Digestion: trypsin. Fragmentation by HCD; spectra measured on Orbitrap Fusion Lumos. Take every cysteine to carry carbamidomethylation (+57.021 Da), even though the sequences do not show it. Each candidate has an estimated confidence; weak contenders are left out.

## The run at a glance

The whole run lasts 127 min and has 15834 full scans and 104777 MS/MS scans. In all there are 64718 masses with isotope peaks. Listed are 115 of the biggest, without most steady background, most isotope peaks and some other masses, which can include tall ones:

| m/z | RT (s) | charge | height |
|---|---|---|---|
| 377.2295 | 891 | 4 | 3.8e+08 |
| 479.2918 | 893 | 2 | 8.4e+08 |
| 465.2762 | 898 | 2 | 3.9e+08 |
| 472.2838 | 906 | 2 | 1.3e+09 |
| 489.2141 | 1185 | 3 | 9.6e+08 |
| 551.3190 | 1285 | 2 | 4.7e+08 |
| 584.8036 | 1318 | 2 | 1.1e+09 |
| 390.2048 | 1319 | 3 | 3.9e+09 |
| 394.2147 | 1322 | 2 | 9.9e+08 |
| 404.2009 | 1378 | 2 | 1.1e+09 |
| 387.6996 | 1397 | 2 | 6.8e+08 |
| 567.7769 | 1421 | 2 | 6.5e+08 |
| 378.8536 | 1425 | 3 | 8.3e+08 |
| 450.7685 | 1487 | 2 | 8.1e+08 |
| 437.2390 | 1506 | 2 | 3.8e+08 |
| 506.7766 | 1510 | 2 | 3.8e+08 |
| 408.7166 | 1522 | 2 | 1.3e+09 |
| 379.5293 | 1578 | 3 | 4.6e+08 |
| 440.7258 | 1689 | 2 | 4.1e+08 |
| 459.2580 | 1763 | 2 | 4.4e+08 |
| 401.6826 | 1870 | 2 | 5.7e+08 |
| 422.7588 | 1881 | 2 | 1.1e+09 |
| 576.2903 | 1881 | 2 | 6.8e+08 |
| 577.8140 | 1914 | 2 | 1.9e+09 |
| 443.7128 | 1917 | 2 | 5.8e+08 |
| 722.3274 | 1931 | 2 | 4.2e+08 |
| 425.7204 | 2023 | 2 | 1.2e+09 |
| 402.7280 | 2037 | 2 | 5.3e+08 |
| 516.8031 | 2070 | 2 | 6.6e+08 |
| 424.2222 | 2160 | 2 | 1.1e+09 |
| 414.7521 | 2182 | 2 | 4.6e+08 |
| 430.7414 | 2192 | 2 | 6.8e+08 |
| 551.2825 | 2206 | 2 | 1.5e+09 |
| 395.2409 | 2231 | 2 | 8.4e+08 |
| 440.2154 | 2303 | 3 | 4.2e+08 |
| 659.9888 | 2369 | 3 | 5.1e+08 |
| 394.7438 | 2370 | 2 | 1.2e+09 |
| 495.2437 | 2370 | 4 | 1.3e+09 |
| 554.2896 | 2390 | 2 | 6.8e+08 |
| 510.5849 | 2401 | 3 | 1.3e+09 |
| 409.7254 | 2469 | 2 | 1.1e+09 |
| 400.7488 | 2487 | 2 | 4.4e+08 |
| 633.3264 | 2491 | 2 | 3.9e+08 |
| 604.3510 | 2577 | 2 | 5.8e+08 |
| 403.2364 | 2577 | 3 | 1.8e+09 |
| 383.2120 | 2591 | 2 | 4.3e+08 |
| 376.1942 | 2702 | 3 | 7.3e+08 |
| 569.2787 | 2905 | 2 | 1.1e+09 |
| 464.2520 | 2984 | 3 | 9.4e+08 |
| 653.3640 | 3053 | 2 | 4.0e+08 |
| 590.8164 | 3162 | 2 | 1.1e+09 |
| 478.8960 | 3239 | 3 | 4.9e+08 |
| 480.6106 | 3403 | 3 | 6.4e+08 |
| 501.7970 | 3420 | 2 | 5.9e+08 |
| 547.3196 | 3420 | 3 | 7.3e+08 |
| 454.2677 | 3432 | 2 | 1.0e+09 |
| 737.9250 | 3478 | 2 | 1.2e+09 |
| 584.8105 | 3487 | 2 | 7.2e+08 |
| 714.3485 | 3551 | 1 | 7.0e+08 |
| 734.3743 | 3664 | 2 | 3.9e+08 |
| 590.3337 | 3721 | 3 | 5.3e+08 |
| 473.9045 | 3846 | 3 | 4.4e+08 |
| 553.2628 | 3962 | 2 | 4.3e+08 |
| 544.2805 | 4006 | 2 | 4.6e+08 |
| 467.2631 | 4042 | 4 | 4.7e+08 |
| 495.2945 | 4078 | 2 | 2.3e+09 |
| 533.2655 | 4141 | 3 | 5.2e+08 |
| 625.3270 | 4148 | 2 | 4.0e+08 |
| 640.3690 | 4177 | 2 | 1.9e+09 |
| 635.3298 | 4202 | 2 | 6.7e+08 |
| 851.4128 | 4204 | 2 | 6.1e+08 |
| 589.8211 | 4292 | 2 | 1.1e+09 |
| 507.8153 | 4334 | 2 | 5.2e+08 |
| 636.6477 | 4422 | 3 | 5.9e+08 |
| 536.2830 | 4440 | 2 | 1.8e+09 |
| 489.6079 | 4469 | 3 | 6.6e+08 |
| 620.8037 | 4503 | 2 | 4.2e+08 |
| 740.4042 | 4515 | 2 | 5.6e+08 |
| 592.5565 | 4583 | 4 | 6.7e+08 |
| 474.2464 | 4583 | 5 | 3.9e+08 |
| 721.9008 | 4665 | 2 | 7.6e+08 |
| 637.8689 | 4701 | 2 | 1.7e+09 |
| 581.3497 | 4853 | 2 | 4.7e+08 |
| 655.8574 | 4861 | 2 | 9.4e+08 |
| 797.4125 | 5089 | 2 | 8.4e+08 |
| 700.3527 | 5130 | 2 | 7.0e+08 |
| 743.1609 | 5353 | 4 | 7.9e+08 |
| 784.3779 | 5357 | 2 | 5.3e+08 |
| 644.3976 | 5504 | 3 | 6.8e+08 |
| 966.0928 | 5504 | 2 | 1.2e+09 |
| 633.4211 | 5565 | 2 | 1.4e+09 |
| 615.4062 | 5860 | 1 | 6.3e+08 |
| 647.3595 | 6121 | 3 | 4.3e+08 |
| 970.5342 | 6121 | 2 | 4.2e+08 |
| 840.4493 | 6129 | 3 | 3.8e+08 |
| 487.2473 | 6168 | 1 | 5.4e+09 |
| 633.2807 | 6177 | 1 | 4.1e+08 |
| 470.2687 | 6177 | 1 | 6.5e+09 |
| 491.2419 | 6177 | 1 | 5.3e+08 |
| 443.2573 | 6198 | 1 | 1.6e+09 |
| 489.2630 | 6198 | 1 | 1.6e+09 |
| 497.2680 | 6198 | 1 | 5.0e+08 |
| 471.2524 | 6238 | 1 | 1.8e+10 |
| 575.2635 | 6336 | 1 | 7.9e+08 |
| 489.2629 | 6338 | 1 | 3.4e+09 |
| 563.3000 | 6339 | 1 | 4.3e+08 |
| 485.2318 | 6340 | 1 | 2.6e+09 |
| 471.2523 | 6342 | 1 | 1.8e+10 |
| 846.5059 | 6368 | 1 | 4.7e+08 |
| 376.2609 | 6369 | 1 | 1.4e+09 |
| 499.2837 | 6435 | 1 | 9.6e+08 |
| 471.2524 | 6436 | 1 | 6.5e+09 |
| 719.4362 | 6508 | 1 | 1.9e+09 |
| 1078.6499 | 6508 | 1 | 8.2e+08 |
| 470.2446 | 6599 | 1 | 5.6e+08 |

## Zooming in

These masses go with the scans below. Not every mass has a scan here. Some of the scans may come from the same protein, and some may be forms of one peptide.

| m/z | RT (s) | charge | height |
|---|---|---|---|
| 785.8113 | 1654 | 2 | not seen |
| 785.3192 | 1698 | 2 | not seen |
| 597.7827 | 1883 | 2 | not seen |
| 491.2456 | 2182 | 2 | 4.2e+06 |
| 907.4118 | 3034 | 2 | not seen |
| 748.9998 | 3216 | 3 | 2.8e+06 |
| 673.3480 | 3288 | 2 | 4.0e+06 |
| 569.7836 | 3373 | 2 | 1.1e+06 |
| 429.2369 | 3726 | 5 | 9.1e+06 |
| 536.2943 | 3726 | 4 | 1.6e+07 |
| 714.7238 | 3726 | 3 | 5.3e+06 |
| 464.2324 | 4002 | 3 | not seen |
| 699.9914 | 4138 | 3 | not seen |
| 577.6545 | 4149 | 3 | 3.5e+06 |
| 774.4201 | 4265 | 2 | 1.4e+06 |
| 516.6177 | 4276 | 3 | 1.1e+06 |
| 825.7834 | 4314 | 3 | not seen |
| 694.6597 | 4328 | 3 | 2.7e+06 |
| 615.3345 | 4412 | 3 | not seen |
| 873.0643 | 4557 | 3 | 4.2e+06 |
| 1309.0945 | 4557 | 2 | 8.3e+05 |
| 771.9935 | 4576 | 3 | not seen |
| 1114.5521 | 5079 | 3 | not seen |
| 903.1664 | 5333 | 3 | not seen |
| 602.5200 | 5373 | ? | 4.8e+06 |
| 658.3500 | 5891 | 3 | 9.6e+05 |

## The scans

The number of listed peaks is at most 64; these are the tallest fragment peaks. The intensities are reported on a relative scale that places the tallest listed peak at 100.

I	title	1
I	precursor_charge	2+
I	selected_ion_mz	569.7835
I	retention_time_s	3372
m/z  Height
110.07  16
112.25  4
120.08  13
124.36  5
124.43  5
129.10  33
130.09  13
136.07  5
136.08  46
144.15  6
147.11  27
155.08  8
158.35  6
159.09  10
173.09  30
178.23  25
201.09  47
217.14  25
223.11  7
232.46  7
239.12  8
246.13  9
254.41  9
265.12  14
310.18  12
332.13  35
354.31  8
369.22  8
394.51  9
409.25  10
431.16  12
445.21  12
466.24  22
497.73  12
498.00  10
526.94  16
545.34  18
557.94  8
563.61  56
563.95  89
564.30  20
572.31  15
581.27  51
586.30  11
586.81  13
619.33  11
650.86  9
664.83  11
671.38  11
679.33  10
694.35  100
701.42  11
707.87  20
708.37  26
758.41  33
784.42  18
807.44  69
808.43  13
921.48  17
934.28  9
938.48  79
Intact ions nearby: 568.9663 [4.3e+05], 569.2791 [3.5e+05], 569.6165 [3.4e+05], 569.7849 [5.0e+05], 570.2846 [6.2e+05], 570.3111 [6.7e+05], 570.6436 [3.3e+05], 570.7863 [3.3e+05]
Sequence: AEMLLDQYR
Probability: 0.99
Ion assignments:
466.24	y3
581.27	y4
694.35	y5
807.44	y6
938.48	y7
201.09	b2
332.13	b3
445.21	b4
173.09	a2
136.08	imm. Y

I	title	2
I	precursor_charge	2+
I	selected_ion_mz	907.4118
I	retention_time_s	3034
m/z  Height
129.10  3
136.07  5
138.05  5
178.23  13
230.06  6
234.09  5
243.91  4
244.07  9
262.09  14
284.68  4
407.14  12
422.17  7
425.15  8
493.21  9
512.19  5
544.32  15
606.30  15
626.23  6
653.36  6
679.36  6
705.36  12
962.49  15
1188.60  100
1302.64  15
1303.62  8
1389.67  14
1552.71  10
Sequence: CTYSNPEGTVVLACDK
Probability: 0.99
Ion assignments:
422.17	y3
493.21	y4
606.30	y5
705.36	y6
962.49	y9
1188.60	y11
1302.64	y12
1389.67	y13
262.09	b2
425.15	b3
512.19	b4
626.23	b5
129.10	y1-H2O
244.07	b2-H2O
407.14	b3-H2O
234.09	a2
136.07	imm. Y

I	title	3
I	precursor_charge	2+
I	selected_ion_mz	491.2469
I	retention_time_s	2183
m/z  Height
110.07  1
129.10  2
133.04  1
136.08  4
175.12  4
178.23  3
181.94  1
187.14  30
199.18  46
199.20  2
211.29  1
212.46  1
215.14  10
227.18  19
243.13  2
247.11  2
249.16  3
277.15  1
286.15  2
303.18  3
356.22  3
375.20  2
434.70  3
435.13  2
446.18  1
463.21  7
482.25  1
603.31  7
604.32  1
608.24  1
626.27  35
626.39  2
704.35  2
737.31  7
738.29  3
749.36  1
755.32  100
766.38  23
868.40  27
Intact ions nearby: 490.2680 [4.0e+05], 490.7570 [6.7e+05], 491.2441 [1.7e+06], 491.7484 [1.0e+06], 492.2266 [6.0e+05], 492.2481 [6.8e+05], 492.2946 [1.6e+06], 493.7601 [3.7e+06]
Sequence: LLEYCQR
Probability: 0.99
Ion assignments:
175.12	y1
303.18	y2
463.21	y3
626.27	y4
755.32	y5
868.40	y6
434.70	y6²⁺
227.18	b2
356.22	b3
286.15	y2-NH3
446.18	y3-NH3
737.31	y5-H2O
738.29	y5-NH3
199.18	a2
215.14	int(LE-CO)
243.13	int(LE)
133.04	imm. C(cam)
136.08	imm. Y

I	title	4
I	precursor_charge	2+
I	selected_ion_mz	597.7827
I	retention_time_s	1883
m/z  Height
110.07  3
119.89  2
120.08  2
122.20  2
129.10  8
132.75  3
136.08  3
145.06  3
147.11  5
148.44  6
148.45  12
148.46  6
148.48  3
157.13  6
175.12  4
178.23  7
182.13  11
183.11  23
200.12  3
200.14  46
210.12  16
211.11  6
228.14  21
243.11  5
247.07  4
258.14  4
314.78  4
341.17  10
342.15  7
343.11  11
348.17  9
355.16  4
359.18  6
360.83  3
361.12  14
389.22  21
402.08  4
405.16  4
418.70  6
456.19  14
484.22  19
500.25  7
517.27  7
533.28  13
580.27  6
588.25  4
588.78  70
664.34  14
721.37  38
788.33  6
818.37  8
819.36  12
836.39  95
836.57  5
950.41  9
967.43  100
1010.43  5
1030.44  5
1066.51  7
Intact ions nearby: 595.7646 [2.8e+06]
Sequence: QVMN[Deamidated]GFQNQK
Probability: 0.99
Ion assignments:
147.11	y1
389.22	y3
517.27	y4
664.34	y5
721.37	y6
836.39	y7
418.70	y7²⁺
967.43	y8
484.22	y8²⁺
1066.51	y9
228.14	b2
359.18	b3
129.10	y1-H2O
258.14	y2-NH3
500.25	y4-NH3
819.36	y7-NH3
950.41	y8-NH3
210.12	b2-H2O
211.11	b2-NH3
341.17	b3-H2O
342.15	b3-NH3
456.19	b4-H2O
1030.44	b9-H2O
200.14	a2
588.78	precursor-H2O²⁺
243.11	int(QN)
247.07	int(MN[Deamidated])
120.08	imm. F

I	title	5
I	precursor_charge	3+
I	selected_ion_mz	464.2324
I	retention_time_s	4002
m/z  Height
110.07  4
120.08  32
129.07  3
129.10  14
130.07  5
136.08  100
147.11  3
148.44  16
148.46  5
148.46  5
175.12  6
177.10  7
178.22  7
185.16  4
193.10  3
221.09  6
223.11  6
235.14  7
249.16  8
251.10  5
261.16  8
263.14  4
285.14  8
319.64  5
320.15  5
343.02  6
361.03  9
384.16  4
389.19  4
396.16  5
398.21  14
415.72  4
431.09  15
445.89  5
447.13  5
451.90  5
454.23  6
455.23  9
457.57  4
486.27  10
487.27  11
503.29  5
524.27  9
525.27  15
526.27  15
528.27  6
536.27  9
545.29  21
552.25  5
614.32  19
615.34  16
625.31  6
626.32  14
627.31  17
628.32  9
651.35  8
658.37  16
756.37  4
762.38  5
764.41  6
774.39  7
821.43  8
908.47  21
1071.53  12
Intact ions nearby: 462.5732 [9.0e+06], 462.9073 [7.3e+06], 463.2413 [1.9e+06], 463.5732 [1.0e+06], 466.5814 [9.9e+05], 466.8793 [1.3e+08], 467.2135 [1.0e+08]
Sequence: YGVYSYIFHNK
Probability: 0.99
Ion assignments:
147.11	y1
261.16	y2
398.21	y3
545.29	y4
658.37	y5
821.43	y6
1071.53	y8
536.27	y8²⁺
221.09	b2
129.10	y1-H2O
552.25	b5-H2O
193.10	a2
223.11	int(YS-CO)
235.14	int(VY-CO)
251.10	int(YS)
263.14	int(VY)
285.14	int(FH)
110.07	imm. H
120.08	imm. F
136.08	imm. Y

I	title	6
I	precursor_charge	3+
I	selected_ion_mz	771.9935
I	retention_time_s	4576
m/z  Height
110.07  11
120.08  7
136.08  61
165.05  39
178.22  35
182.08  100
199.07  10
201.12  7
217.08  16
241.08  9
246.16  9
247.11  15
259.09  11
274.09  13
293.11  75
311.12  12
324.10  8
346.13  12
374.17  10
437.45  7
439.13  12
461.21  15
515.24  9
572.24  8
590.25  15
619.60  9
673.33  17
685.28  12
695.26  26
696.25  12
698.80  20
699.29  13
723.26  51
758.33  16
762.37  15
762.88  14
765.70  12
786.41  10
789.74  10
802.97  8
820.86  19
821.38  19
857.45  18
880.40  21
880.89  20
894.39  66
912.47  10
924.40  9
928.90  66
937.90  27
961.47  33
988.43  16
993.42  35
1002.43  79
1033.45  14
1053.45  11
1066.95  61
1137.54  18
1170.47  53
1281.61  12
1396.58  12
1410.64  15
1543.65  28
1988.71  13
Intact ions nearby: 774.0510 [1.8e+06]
Sequence: YCDFHPGVGHPEFPFSEEY
Probability: 0.99
Ion assignments:
182.08	y1
311.12	y2
324.10	b2
439.13	b3
723.26	b5
1170.47	b10
1396.58	b12
698.80	b12²⁺
1543.65	b13
820.86	b14²⁺
894.39	b15²⁺
937.90	b16²⁺
1002.43	b17²⁺
1066.95	b18²⁺
293.11	y2-H2O
928.90	b16-H2O²⁺
993.42	b17-H2O²⁺
695.26	a5
199.07	int(SE-H2O)
217.08	int(SE)
241.08	int(EE-H2O)
259.09	int(EE)
346.13	int(SEE)
374.17	int(PEF)
461.21	int(PFSE)
590.25	int(PFSEE)
110.07	imm. H
120.08	imm. F
136.08	imm. Y

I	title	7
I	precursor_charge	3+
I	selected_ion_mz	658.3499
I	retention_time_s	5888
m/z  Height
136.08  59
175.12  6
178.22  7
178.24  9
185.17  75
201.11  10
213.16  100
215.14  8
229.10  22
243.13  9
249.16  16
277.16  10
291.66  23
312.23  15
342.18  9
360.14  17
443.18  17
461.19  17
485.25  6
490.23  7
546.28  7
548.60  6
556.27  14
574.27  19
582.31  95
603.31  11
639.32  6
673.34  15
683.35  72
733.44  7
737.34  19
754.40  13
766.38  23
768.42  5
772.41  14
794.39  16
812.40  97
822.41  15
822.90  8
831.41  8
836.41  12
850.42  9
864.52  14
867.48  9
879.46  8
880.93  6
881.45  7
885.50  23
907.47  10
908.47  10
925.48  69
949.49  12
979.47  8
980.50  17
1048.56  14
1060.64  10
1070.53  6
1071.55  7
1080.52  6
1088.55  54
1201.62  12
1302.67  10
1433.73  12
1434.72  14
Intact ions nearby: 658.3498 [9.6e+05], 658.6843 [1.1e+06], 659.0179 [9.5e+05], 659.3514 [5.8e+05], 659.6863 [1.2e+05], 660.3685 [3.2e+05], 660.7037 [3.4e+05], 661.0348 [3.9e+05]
Sequence: VIVPMMTLYLETPYFR
Probability: 0.99
Ion assignments:
175.12	y1
485.25	y3
243.13	y3²⁺
582.31	y4
291.66	y4²⁺
683.35	y5
342.18	y5²⁺
812.40	y6
925.48	y7
1088.55	y8
1201.62	y9
1302.67	y10
1433.73	y11
831.41	y13²⁺
213.16	b2
312.23	b3
772.41	b7
885.50	b8
1048.56	b9
794.39	y6-H2O
907.47	y7-H2O
1070.53	y8-H2O
822.41	y13-H2O²⁺
822.90	y13-NH3²⁺
754.40	b7-H2O
185.17	a2
201.11	int(PM-CO)
215.14	int(TL)
229.10	int(PM)
249.16	int(LY-CO)
277.16	int(LY)
360.14	int(PMM)
574.27	int(PMMTL)
737.34	int(PMMTLY)
136.08	imm. Y
908.47	y7-H2O 13C
1434.72	y11 13C

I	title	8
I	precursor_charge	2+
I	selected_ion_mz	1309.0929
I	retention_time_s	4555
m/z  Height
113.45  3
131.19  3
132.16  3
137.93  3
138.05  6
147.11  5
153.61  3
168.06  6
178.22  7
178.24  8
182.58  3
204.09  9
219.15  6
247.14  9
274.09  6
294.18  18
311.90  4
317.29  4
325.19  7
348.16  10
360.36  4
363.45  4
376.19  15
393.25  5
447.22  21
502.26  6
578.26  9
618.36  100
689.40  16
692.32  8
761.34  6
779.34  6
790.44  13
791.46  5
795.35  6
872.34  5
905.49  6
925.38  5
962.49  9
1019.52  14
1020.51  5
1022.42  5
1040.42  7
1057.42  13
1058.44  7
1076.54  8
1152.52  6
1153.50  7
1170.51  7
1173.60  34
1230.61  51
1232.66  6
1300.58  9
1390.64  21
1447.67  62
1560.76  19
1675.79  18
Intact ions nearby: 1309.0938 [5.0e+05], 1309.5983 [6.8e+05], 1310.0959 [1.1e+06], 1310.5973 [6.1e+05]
Sequence: VFEAMNSYDLGCGPGGGDTAPQVFK
Probability: 0.99
Ion assignments:
147.11	y1
294.18	y2
393.25	y3
618.36	y5
689.40	y6
790.44	y7
962.49	y9
1019.52	y10
1076.54	y11
1173.60	y12
1230.61	y13
1390.64	y14
1447.67	y15
1560.76	y16
1675.79	y17
247.14	b2
376.19	b3
447.22	b4
578.26	b5
692.32	b6
779.34	b7
1057.42	b9
1170.51	b10
761.34	b7-H2O
925.38	b8-NH3
1152.52	b10-H2O
1153.50	b10-NH3
219.15	a2
1300.58	precursor-NH3²⁺
325.19	int(PQV)
348.16	int(FEA)

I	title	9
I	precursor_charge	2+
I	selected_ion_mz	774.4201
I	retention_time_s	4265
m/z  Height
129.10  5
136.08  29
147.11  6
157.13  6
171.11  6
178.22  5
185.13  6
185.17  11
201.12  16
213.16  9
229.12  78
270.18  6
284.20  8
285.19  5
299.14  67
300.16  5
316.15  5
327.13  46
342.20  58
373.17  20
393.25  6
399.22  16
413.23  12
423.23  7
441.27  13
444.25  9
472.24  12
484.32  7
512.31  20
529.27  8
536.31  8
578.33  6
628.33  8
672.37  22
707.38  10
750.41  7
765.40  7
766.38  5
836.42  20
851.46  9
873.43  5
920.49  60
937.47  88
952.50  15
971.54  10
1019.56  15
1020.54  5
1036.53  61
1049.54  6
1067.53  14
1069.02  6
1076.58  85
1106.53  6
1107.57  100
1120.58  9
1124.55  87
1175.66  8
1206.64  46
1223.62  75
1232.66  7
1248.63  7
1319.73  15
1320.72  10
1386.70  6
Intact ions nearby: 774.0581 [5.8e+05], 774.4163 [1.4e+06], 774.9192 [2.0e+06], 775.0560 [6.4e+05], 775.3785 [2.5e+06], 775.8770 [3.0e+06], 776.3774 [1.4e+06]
Sequence: VEIVAVTEENAFVK
Probability: 0.99
Ion assignments:
147.11	y1
393.25	y3
578.33	y5
707.38	y6
836.42	y7
937.47	y8
1036.53	y9
1107.57	y10
1206.64	y11
1319.73	y12
229.12	b2
342.20	b3
441.27	b4
512.31	b5
129.10	y1-H2O
952.50	b9-H2O
1067.53	b10-NH3
201.12	a2
484.32	a5
171.11	int(VA)
185.17	int(IV-CO)
213.16	int(IV)
270.18	int(VAV)
284.20	int(IVA)
Further peaks fit a co-eluting peptide: YYVGDTTDVLFEK (2+, m/z 775.38): b2 327.13, y3 423.23, y4 536.31, y6 750.41, y7 851.46, y10 1124.55, y11 1223.62

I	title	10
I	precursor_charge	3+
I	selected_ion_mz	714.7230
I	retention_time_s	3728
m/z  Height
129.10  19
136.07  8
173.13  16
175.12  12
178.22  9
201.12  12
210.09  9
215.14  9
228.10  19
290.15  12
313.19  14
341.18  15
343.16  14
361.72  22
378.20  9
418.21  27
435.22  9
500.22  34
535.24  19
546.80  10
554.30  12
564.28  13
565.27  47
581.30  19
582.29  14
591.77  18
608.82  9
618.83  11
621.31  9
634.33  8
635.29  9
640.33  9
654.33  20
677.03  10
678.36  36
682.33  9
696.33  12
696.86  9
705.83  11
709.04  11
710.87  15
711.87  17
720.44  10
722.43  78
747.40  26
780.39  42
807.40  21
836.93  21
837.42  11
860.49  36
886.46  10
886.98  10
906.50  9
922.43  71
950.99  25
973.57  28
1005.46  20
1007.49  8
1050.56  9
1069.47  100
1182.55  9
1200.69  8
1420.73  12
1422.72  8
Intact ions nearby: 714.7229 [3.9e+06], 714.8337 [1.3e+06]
Sequence: LKEVLHADSGPCLPHLLSR
Probability: 0.99
Ion assignments:
175.12	y1
313.19	y5²⁺
722.43	y6
361.72	y6²⁺
546.80	y9²⁺
618.83	y11²⁺
1422.72	y13
711.87	y13²⁺
780.39	y14²⁺
836.93	y15²⁺
886.46	y16²⁺
950.99	y17²⁺
634.33	y17³⁺
677.03	y18³⁺
720.44	b6
906.50	b8
1050.56	b10
654.33	b12²⁺
1420.73	b13
710.87	b13²⁺
709.04	precursor-NH3³⁺
Further peaks fit a co-eluting peptide: ASSIM[Oxidation]DELFQDR (2+, m/z 714.33): y2 290.15, y3 418.21, y4 565.27, y5 678.36, y6 807.40, y7 922.43, y8 1069.47, y9 1182.55

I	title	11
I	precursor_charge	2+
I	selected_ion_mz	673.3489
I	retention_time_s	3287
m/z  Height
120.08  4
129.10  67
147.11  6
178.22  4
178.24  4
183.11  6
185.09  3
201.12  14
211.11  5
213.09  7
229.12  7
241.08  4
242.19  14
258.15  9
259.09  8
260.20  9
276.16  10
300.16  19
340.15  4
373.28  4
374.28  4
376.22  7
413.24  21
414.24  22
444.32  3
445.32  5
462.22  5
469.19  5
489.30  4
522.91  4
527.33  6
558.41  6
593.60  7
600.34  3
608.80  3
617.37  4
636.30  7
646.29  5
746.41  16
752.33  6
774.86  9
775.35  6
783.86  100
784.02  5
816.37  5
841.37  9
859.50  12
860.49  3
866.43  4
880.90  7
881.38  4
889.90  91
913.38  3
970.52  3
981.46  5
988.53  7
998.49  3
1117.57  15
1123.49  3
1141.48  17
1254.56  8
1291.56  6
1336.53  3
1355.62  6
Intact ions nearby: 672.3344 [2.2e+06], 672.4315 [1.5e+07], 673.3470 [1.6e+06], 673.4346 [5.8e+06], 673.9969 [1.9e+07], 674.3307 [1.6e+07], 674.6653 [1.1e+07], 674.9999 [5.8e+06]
Sequence: EVEELEQLTQK
Probability: 0.99
Ion assignments:
147.11	y1
376.22	y3
489.30	y4
617.37	y5
746.41	y6
859.50	y7
988.53	y8
1117.57	y9
229.12	b2
129.10	y1-H2O
258.15	y2-NH3
600.34	y5-NH3
970.52	y8-H2O
211.11	b2-H2O
340.15	b3-H2O
469.19	b4-H2O
201.12	a2

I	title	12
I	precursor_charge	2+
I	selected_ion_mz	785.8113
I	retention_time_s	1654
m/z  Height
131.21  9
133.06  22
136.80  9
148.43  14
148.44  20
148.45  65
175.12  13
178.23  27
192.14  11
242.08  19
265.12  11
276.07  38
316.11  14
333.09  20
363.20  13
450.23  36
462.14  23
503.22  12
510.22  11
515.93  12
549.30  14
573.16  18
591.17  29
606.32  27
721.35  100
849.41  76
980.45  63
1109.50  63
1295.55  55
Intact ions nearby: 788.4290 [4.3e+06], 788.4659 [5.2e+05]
Sequence: DCGEEMQN[Deamidated]GVSTSR
Probability: 0.99
Ion assignments:
175.12	y1
363.20	y3
450.23	y4
549.30	y5
606.32	y6
721.35	y7
849.41	y8
980.45	y9
1109.50	y10
1295.55	y12
276.07	b2
333.09	b3
591.17	b5
573.16	b5-H2O
316.11	int(GEE)

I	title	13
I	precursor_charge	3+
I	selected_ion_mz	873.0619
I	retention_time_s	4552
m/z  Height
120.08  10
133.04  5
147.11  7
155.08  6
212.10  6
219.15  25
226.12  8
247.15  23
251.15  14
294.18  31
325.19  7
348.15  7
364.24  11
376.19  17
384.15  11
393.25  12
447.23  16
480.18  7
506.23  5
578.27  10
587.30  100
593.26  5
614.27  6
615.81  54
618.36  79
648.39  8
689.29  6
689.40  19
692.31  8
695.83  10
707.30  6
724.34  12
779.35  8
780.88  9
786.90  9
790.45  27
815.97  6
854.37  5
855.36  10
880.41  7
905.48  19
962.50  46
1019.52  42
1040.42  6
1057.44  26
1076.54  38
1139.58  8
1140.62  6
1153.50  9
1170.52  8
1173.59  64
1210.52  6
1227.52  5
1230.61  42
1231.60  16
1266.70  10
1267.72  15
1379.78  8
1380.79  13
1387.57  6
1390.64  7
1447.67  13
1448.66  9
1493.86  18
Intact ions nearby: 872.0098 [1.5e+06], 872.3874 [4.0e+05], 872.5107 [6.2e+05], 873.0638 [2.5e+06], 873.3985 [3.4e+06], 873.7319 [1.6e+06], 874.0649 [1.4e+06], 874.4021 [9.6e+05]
Same neutral mass as scan 8, in a different charge state and at about the same time. Shared peaks include that scan's y7, y9, y10, y11, y12, y13, y14 and y15.
Sequence: VFEAMNSYDLGCGPGGGDTAPQVFK
Probability: 0.99
Ion assignments:
147.11	y1
294.18	y2
393.25	y3
618.36	y5
689.40	y6
790.45	y7
905.48	y8
962.50	y9
1019.52	y10
1076.54	y11
1173.59	y12
587.30	y12²⁺
1230.61	y13
615.81	y13²⁺
1390.64	y14
695.83	y14²⁺
1447.67	y15
724.34	y15²⁺
780.88	y16²⁺
247.15	b2
376.19	b3
447.23	b4
578.27	b5
692.31	b6
779.35	b7
1057.44	b9
1170.52	b10
1227.52	b11
1387.57	b12
1153.50	b10-NH3
1210.52	b11-NH3
219.15	a2
155.08	int(GP)
212.10	int(GPG)
226.12	int(PQ)
325.19	int(PQV)
348.15	int(FEA)
384.15	int(PGGGD)
120.08	imm. F
133.04	imm. C(cam)

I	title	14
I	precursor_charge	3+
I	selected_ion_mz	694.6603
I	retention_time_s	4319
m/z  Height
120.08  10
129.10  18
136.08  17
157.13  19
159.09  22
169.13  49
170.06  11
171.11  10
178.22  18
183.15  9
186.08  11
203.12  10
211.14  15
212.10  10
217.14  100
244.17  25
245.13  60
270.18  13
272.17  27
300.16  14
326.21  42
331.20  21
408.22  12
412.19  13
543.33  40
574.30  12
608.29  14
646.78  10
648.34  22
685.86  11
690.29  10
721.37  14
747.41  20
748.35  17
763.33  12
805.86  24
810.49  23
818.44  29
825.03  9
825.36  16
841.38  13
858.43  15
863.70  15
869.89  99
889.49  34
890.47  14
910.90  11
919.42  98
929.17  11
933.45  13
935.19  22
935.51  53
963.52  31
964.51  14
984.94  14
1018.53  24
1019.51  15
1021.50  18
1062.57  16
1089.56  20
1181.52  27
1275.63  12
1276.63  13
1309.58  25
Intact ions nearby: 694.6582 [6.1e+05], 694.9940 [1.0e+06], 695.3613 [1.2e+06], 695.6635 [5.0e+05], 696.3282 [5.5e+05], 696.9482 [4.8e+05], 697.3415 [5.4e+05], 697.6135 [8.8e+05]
Sequence: IMVGADSVQCYHFGWSPK
Probability: 0.99
Ion assignments:
244.17	y2
331.20	y3
574.30	y5
721.37	y6
858.43	y7
1021.50	y8
1181.52	y9
1309.58	y10
748.35	y12²⁺
805.86	y13²⁺
841.38	y14²⁺
869.89	y15²⁺
919.42	y16²⁺
984.94	y17²⁺
245.13	b2
129.10	y1-H2O
646.78	y10-NH3²⁺
910.90	b16-H2O²⁺
217.14	a2
120.08	imm. F
136.08	imm. Y
159.09	imm. W

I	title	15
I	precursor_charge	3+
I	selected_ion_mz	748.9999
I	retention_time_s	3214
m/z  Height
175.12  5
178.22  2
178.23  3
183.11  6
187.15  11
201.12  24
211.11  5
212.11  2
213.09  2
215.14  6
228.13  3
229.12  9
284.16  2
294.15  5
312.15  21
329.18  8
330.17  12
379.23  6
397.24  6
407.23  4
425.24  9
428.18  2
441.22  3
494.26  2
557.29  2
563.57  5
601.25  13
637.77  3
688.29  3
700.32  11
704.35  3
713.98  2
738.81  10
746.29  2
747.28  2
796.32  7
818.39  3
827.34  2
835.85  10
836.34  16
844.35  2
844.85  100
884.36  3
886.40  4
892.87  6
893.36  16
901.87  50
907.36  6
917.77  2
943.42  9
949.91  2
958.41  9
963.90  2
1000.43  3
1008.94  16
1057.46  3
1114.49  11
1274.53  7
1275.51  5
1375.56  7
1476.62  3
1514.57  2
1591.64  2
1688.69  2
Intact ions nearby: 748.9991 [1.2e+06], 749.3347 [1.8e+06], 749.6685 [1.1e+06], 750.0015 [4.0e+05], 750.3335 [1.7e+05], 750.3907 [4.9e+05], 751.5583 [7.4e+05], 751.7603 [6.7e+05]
Sequence: EVTINPDTTCGNGWVCEHR
Probability: 0.99
Ion assignments:
175.12	y1
441.22	y3
601.25	y4
700.32	y5
886.40	y6
943.42	y7
1057.46	y8
1114.49	y9
637.77	y10²⁺
1375.56	y11
688.29	y11²⁺
1476.62	y12
738.81	y12²⁺
1591.64	y13
796.32	y13²⁺
1688.69	y14
844.85	y14²⁺
901.87	y15²⁺
958.41	y16²⁺
1008.94	y17²⁺
229.12	b2
330.17	b3
557.29	b5
835.85	y14-H2O²⁺
836.34	y14-NH3²⁺
892.87	y15-H2O²⁺
893.36	y15-NH3²⁺
949.91	y16-NH3²⁺
1000.43	y17-NH3²⁺
211.11	b2-H2O
312.15	b3-H2O
425.24	b4-H2O
201.12	a2
187.15	int(TI-CO)
212.11	int(NP)
213.09	int(PD)
215.14	int(TI)
228.13	int(IN)
329.18	int(TIN)
428.18	int(NPDT)

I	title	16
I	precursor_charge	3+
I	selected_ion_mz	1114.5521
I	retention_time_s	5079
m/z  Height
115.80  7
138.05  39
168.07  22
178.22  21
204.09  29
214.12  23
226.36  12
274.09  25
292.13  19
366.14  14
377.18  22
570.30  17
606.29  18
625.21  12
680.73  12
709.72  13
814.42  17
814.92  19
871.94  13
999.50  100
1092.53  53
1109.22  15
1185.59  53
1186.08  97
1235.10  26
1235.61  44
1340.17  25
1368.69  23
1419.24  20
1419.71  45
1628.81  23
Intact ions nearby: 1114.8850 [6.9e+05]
Sequence: VNYQTGPIVWGEPGTN[Deamidated]GQHAFYQLIHQGTK
Probability: 0.80
Ion assignments:
570.30	y5
814.42	y14²⁺
871.94	y15²⁺
999.50	y18²⁺
1092.53	y20²⁺
1235.10	y22²⁺
1340.17	y24²⁺
1368.69	y25²⁺
214.12	b2
377.18	b3
606.29	b5
814.92	y14²⁺ 13C
1235.61	y22²⁺ 13C

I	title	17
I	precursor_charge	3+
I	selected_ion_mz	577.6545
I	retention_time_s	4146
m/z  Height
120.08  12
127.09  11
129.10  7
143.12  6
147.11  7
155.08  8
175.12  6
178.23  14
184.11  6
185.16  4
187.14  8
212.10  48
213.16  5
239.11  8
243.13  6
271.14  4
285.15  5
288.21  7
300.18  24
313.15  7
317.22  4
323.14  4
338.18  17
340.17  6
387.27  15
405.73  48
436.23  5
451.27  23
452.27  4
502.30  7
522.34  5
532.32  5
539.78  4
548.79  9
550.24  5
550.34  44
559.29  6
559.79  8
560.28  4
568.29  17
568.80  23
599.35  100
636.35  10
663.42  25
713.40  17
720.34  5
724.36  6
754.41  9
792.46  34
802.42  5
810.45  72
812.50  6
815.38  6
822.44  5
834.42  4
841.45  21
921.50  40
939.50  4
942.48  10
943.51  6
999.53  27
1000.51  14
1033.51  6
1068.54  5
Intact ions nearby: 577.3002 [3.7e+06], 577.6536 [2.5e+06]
Sequence: THVLVLEEPNPDVLR
Probability: 0.99
Ion assignments:
175.12	y1
288.21	y2
387.27	y3
502.30	y4
599.35	y5
300.18	y5²⁺
713.40	y6
810.45	y7
405.73	y7²⁺
939.50	y8
1068.54	y9
239.11	b2
338.18	b3
451.27	b4
550.34	b5
663.42	b6
792.46	b7
921.50	b8
532.32	b5-H2O
522.34	a5
184.11	int(PN-CO)
185.16	int(VL-CO)
212.10	int(PN)
213.16	int(VL)
243.13	int(LE)

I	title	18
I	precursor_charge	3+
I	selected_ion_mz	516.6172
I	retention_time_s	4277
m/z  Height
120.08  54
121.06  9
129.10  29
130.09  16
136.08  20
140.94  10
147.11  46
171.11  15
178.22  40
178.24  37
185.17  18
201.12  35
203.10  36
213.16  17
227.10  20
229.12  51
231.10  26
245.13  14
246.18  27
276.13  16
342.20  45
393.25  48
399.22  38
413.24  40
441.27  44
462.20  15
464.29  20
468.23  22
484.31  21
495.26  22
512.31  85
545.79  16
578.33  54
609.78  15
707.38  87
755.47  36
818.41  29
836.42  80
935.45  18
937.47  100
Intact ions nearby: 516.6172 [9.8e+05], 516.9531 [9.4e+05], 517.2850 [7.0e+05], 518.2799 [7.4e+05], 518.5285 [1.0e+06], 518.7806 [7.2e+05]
The same neutral mass as scan 9, at another charge and at about the same time. Shared peaks include that scan's b4, b5, y1, y3, y5, y6, y7 and y8.
Sequence: VEIVAVTEENAFVK
Probability: 0.99
Ion assignments:
147.11	y1
246.18	y2
393.25	y3
464.29	y4
578.33	y5
707.38	y6
836.42	y7
937.47	y8
229.12	b2
342.20	b3
441.27	b4
512.31	b5
129.10	y1-H2O
130.09	y1-NH3
818.41	y7-H2O
201.12	a2
484.31	a5
171.11	int(VA)
185.17	int(IV-CO)
203.10	int(TE-CO)
213.16	int(IV)
231.10	int(TE)
413.24	int(EIVA)
462.20	int(ENAF)
120.08	imm. F

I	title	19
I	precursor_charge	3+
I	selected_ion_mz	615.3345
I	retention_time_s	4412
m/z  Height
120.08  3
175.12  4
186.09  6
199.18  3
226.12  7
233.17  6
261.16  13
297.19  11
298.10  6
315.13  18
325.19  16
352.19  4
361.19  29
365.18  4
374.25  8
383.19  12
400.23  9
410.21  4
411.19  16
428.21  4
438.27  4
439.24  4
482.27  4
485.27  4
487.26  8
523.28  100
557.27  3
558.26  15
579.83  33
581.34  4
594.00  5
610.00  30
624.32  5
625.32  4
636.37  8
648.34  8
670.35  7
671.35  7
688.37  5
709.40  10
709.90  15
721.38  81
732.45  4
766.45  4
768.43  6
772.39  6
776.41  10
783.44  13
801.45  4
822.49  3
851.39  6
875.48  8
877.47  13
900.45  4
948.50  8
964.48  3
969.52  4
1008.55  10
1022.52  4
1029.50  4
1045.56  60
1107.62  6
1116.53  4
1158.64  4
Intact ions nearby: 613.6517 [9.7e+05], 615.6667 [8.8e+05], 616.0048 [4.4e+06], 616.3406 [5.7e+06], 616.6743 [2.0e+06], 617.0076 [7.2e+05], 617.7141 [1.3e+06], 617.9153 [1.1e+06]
Sequence: RVPEVQLM[Oxidation]VQSSWLR
Probability: 0.90
Ion assignments:
175.12	y1
648.34	y5
776.41	y6
875.48	y7
1022.52	y8
482.27	b4
581.34	b5
709.40	b6
822.49	b7
969.52	b8
485.27	b8²⁺
120.08	b2-NH3²⁺
594.00	precursor-CH4SO³⁺
Further peaks fit a co-eluting peptide: QGEIFLLPAGVPHSPQR (3+, m/z 616.01): b2 186.09, b3 315.13, y3 400.23, b4 428.21, y4 487.26, y5 624.32, b6 688.37, y6 721.38, b7 801.45, y8 877.47, y9 948.50, y10 1045.56, y11 1158.64

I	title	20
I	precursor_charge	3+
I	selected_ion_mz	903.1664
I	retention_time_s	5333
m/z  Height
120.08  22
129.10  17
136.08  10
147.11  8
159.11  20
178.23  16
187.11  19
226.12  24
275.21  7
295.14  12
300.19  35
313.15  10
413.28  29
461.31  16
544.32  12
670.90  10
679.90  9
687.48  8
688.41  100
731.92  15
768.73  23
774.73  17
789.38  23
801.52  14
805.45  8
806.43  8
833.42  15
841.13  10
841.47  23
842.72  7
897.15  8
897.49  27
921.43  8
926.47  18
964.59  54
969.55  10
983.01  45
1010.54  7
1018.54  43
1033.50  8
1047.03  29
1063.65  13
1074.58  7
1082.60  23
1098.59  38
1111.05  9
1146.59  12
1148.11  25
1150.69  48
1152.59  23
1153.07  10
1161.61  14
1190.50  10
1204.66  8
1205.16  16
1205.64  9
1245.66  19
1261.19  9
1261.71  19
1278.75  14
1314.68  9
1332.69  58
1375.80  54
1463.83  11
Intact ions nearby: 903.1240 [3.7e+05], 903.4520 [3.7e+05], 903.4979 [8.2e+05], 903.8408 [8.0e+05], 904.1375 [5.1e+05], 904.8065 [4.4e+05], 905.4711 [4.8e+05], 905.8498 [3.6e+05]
Sequence: SVLLMKPEAEFSPQSVYNLLSVKK
Probability: 0.99
Ion assignments:
147.11	y1
275.21	y2
461.31	y4
687.48	y6
801.52	y7
964.59	y8
1063.65	y9
1150.69	y10
1278.75	y11
1375.80	y12
688.41	y12²⁺
731.92	y13²⁺
805.45	y14²⁺
1018.54	y18²⁺
1082.60	y19²⁺
1148.11	y20²⁺
1204.66	y21²⁺
1261.19	y22²⁺
187.11	b2
300.19	b3
413.28	b4
544.32	b5
969.55	b9
1098.59	b10
1245.66	b11
1332.69	b12
129.10	y1-H2O
1261.71	y11-NH3
679.90	y12-NH3²⁺
1314.68	b12-H2O
159.11	a2
897.15	precursor-H2O³⁺
897.49	precursor-NH3³⁺
226.12	int(PQ)
295.14	int(SPQ-H2O)
313.15	int(SPQ)
120.08	imm. F
136.08	imm. Y
1205.16	y21²⁺ 13C

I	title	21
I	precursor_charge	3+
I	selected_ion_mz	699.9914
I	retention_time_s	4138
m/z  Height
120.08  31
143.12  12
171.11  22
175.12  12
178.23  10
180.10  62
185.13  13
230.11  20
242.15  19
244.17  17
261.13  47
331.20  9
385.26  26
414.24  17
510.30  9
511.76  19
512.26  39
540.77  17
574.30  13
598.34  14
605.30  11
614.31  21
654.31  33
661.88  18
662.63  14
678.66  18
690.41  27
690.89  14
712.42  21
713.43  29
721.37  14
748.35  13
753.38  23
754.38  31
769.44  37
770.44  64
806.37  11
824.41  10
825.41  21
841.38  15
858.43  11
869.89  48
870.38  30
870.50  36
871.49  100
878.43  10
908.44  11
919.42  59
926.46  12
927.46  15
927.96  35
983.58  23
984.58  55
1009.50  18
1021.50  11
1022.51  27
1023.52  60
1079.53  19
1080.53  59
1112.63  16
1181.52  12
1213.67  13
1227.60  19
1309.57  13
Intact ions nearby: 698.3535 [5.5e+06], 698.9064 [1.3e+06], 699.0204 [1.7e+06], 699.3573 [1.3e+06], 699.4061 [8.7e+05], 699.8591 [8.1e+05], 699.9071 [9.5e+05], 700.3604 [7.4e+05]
Relative to scan 14, this peptide measures about 15.99 Da heavier. Recurring here: scan 14's y7, y8, y9, y10, y12²⁺, y14²⁺, y15²⁺ and y16²⁺. Shifted by that mass: that scan's b2 to 261.13.
Sequence: IM[Oxidation]VGADSVQCYHFGWSPK
Probability: 0.99
Ion assignments:
244.17	y2
331.20	y3
574.30	y5
721.37	y6
858.43	y7
1021.50	y8
1181.52	y9
1309.57	y10
748.35	y12²⁺
841.38	y14²⁺
869.89	y15²⁺
919.42	y16²⁺
261.13	b2
678.66	precursor-CH4SO³⁺
120.08	imm. F
Further peaks fit a co-eluting peptide: LATQLTGPVMPIR (2+, m/z 698.91): y1 175.12, b2 185.13, y3 385.26, b4 414.24, y6 712.42, y7 769.44, y9 983.58

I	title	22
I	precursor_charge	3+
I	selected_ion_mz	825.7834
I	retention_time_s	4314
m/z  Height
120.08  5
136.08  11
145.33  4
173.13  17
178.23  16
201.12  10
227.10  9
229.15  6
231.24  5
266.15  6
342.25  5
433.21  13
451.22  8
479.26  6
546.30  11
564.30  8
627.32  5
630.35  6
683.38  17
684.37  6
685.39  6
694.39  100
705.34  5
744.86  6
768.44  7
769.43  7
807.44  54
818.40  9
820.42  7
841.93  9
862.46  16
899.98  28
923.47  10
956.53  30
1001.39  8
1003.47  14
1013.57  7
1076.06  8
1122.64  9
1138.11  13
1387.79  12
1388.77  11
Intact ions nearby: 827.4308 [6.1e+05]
Sequence: SISYLLGQPEPPAPGTALPAPDRK
Probability: 0.90
Ion assignments:
683.38	y6
1122.64	y11
1387.79	y14
694.39	y14²⁺
807.44	y16²⁺
899.98	y18²⁺
956.53	y19²⁺
1138.11	y22²⁺
201.12	b2
451.22	b4
564.30	b5
862.46	b8
685.39	y14-H2O²⁺
433.21	b4-H2O
546.30	b5-H2O
173.13	a2
227.10	int(PE)
266.15	int(PPA)
136.08	imm. Y

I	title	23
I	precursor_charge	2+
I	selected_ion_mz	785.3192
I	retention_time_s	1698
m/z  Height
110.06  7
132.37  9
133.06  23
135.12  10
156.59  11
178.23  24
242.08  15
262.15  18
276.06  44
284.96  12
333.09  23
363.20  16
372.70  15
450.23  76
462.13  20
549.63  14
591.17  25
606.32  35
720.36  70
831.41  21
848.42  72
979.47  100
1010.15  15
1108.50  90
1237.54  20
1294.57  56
Against scan 12, the neutral mass is about 0.98 Da lighter. The peaks in common include that scan's b2, b3, b5, y3, y4 and y6. Shifted by that mass: that scan's y7 to 720.36, y8 to 848.42, y9 to 979.47, y10 to 1108.50, y12 to 1294.57.
Sequence: DCGEEMQNGVSTSR
Probability: 0.99
Ion assignments:
262.15	y2
363.20	y3
450.23	y4
606.32	y6
720.36	y7
848.42	y8
979.47	y9
1108.50	y10
1237.54	y11
1294.57	y12
276.06	b2
333.09	b3
462.13	b4
591.17	b5
831.41	y8-NH3

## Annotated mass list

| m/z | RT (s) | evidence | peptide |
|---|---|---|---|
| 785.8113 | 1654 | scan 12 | DCGEEMQN[Deamidated]GVSTSR |
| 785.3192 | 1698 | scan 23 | DCGEEMQNGVSTSR |
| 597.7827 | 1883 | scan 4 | QVMN[Deamidated]GFQNQK |
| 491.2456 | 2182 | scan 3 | LLEYCQR |
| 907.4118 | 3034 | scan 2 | CTYSNPEGTVVLACDK |
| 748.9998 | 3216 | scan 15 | EVTINPDTTCGNGWVCEHR |
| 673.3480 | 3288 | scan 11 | EVEELEQLTQK |
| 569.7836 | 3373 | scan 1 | AEMLLDQYR |
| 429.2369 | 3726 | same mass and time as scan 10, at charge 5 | LKEVLHADSGPCLPHLLSR |
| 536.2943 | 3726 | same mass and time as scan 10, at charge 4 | LKEVLHADSGPCLPHLLSR |
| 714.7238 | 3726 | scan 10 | LKEVLHADSGPCLPHLLSR |
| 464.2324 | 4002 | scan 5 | YGVYSYIFHNK |
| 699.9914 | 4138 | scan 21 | IM[Oxidation]VGADSVQCYHFGWSPK |
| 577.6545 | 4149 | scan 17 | THVLVLEEPNPDVLR |
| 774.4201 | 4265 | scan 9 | VEIVAVTEENAFVK |
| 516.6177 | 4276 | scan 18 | VEIVAVTEENAFVK |
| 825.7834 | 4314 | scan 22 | SISYLLGQPEPPAPGTALPAPDRK |
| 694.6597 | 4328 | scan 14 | IMVGADSVQCYHFGWSPK |
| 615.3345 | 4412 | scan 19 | RVPEVQLM[Oxidation]VQSSWLR |
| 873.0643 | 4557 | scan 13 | VFEAMNSYDLGCGPGGGDTAPQVFK |
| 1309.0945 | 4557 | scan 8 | VFEAMNSYDLGCGPGGGDTAPQVFK |
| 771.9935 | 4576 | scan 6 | YCDFHPGVGHPEFPFSEEY |
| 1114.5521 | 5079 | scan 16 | VNYQTGPIVWGEPGTN[Deamidated]GQHAFYQLIHQGTK (uncertain) |
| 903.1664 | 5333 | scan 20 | SVLLMKPEAEFSPQSVYNLLSVKK |
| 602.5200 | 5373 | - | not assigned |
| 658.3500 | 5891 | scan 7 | VIVPMMTLYLETPYFR |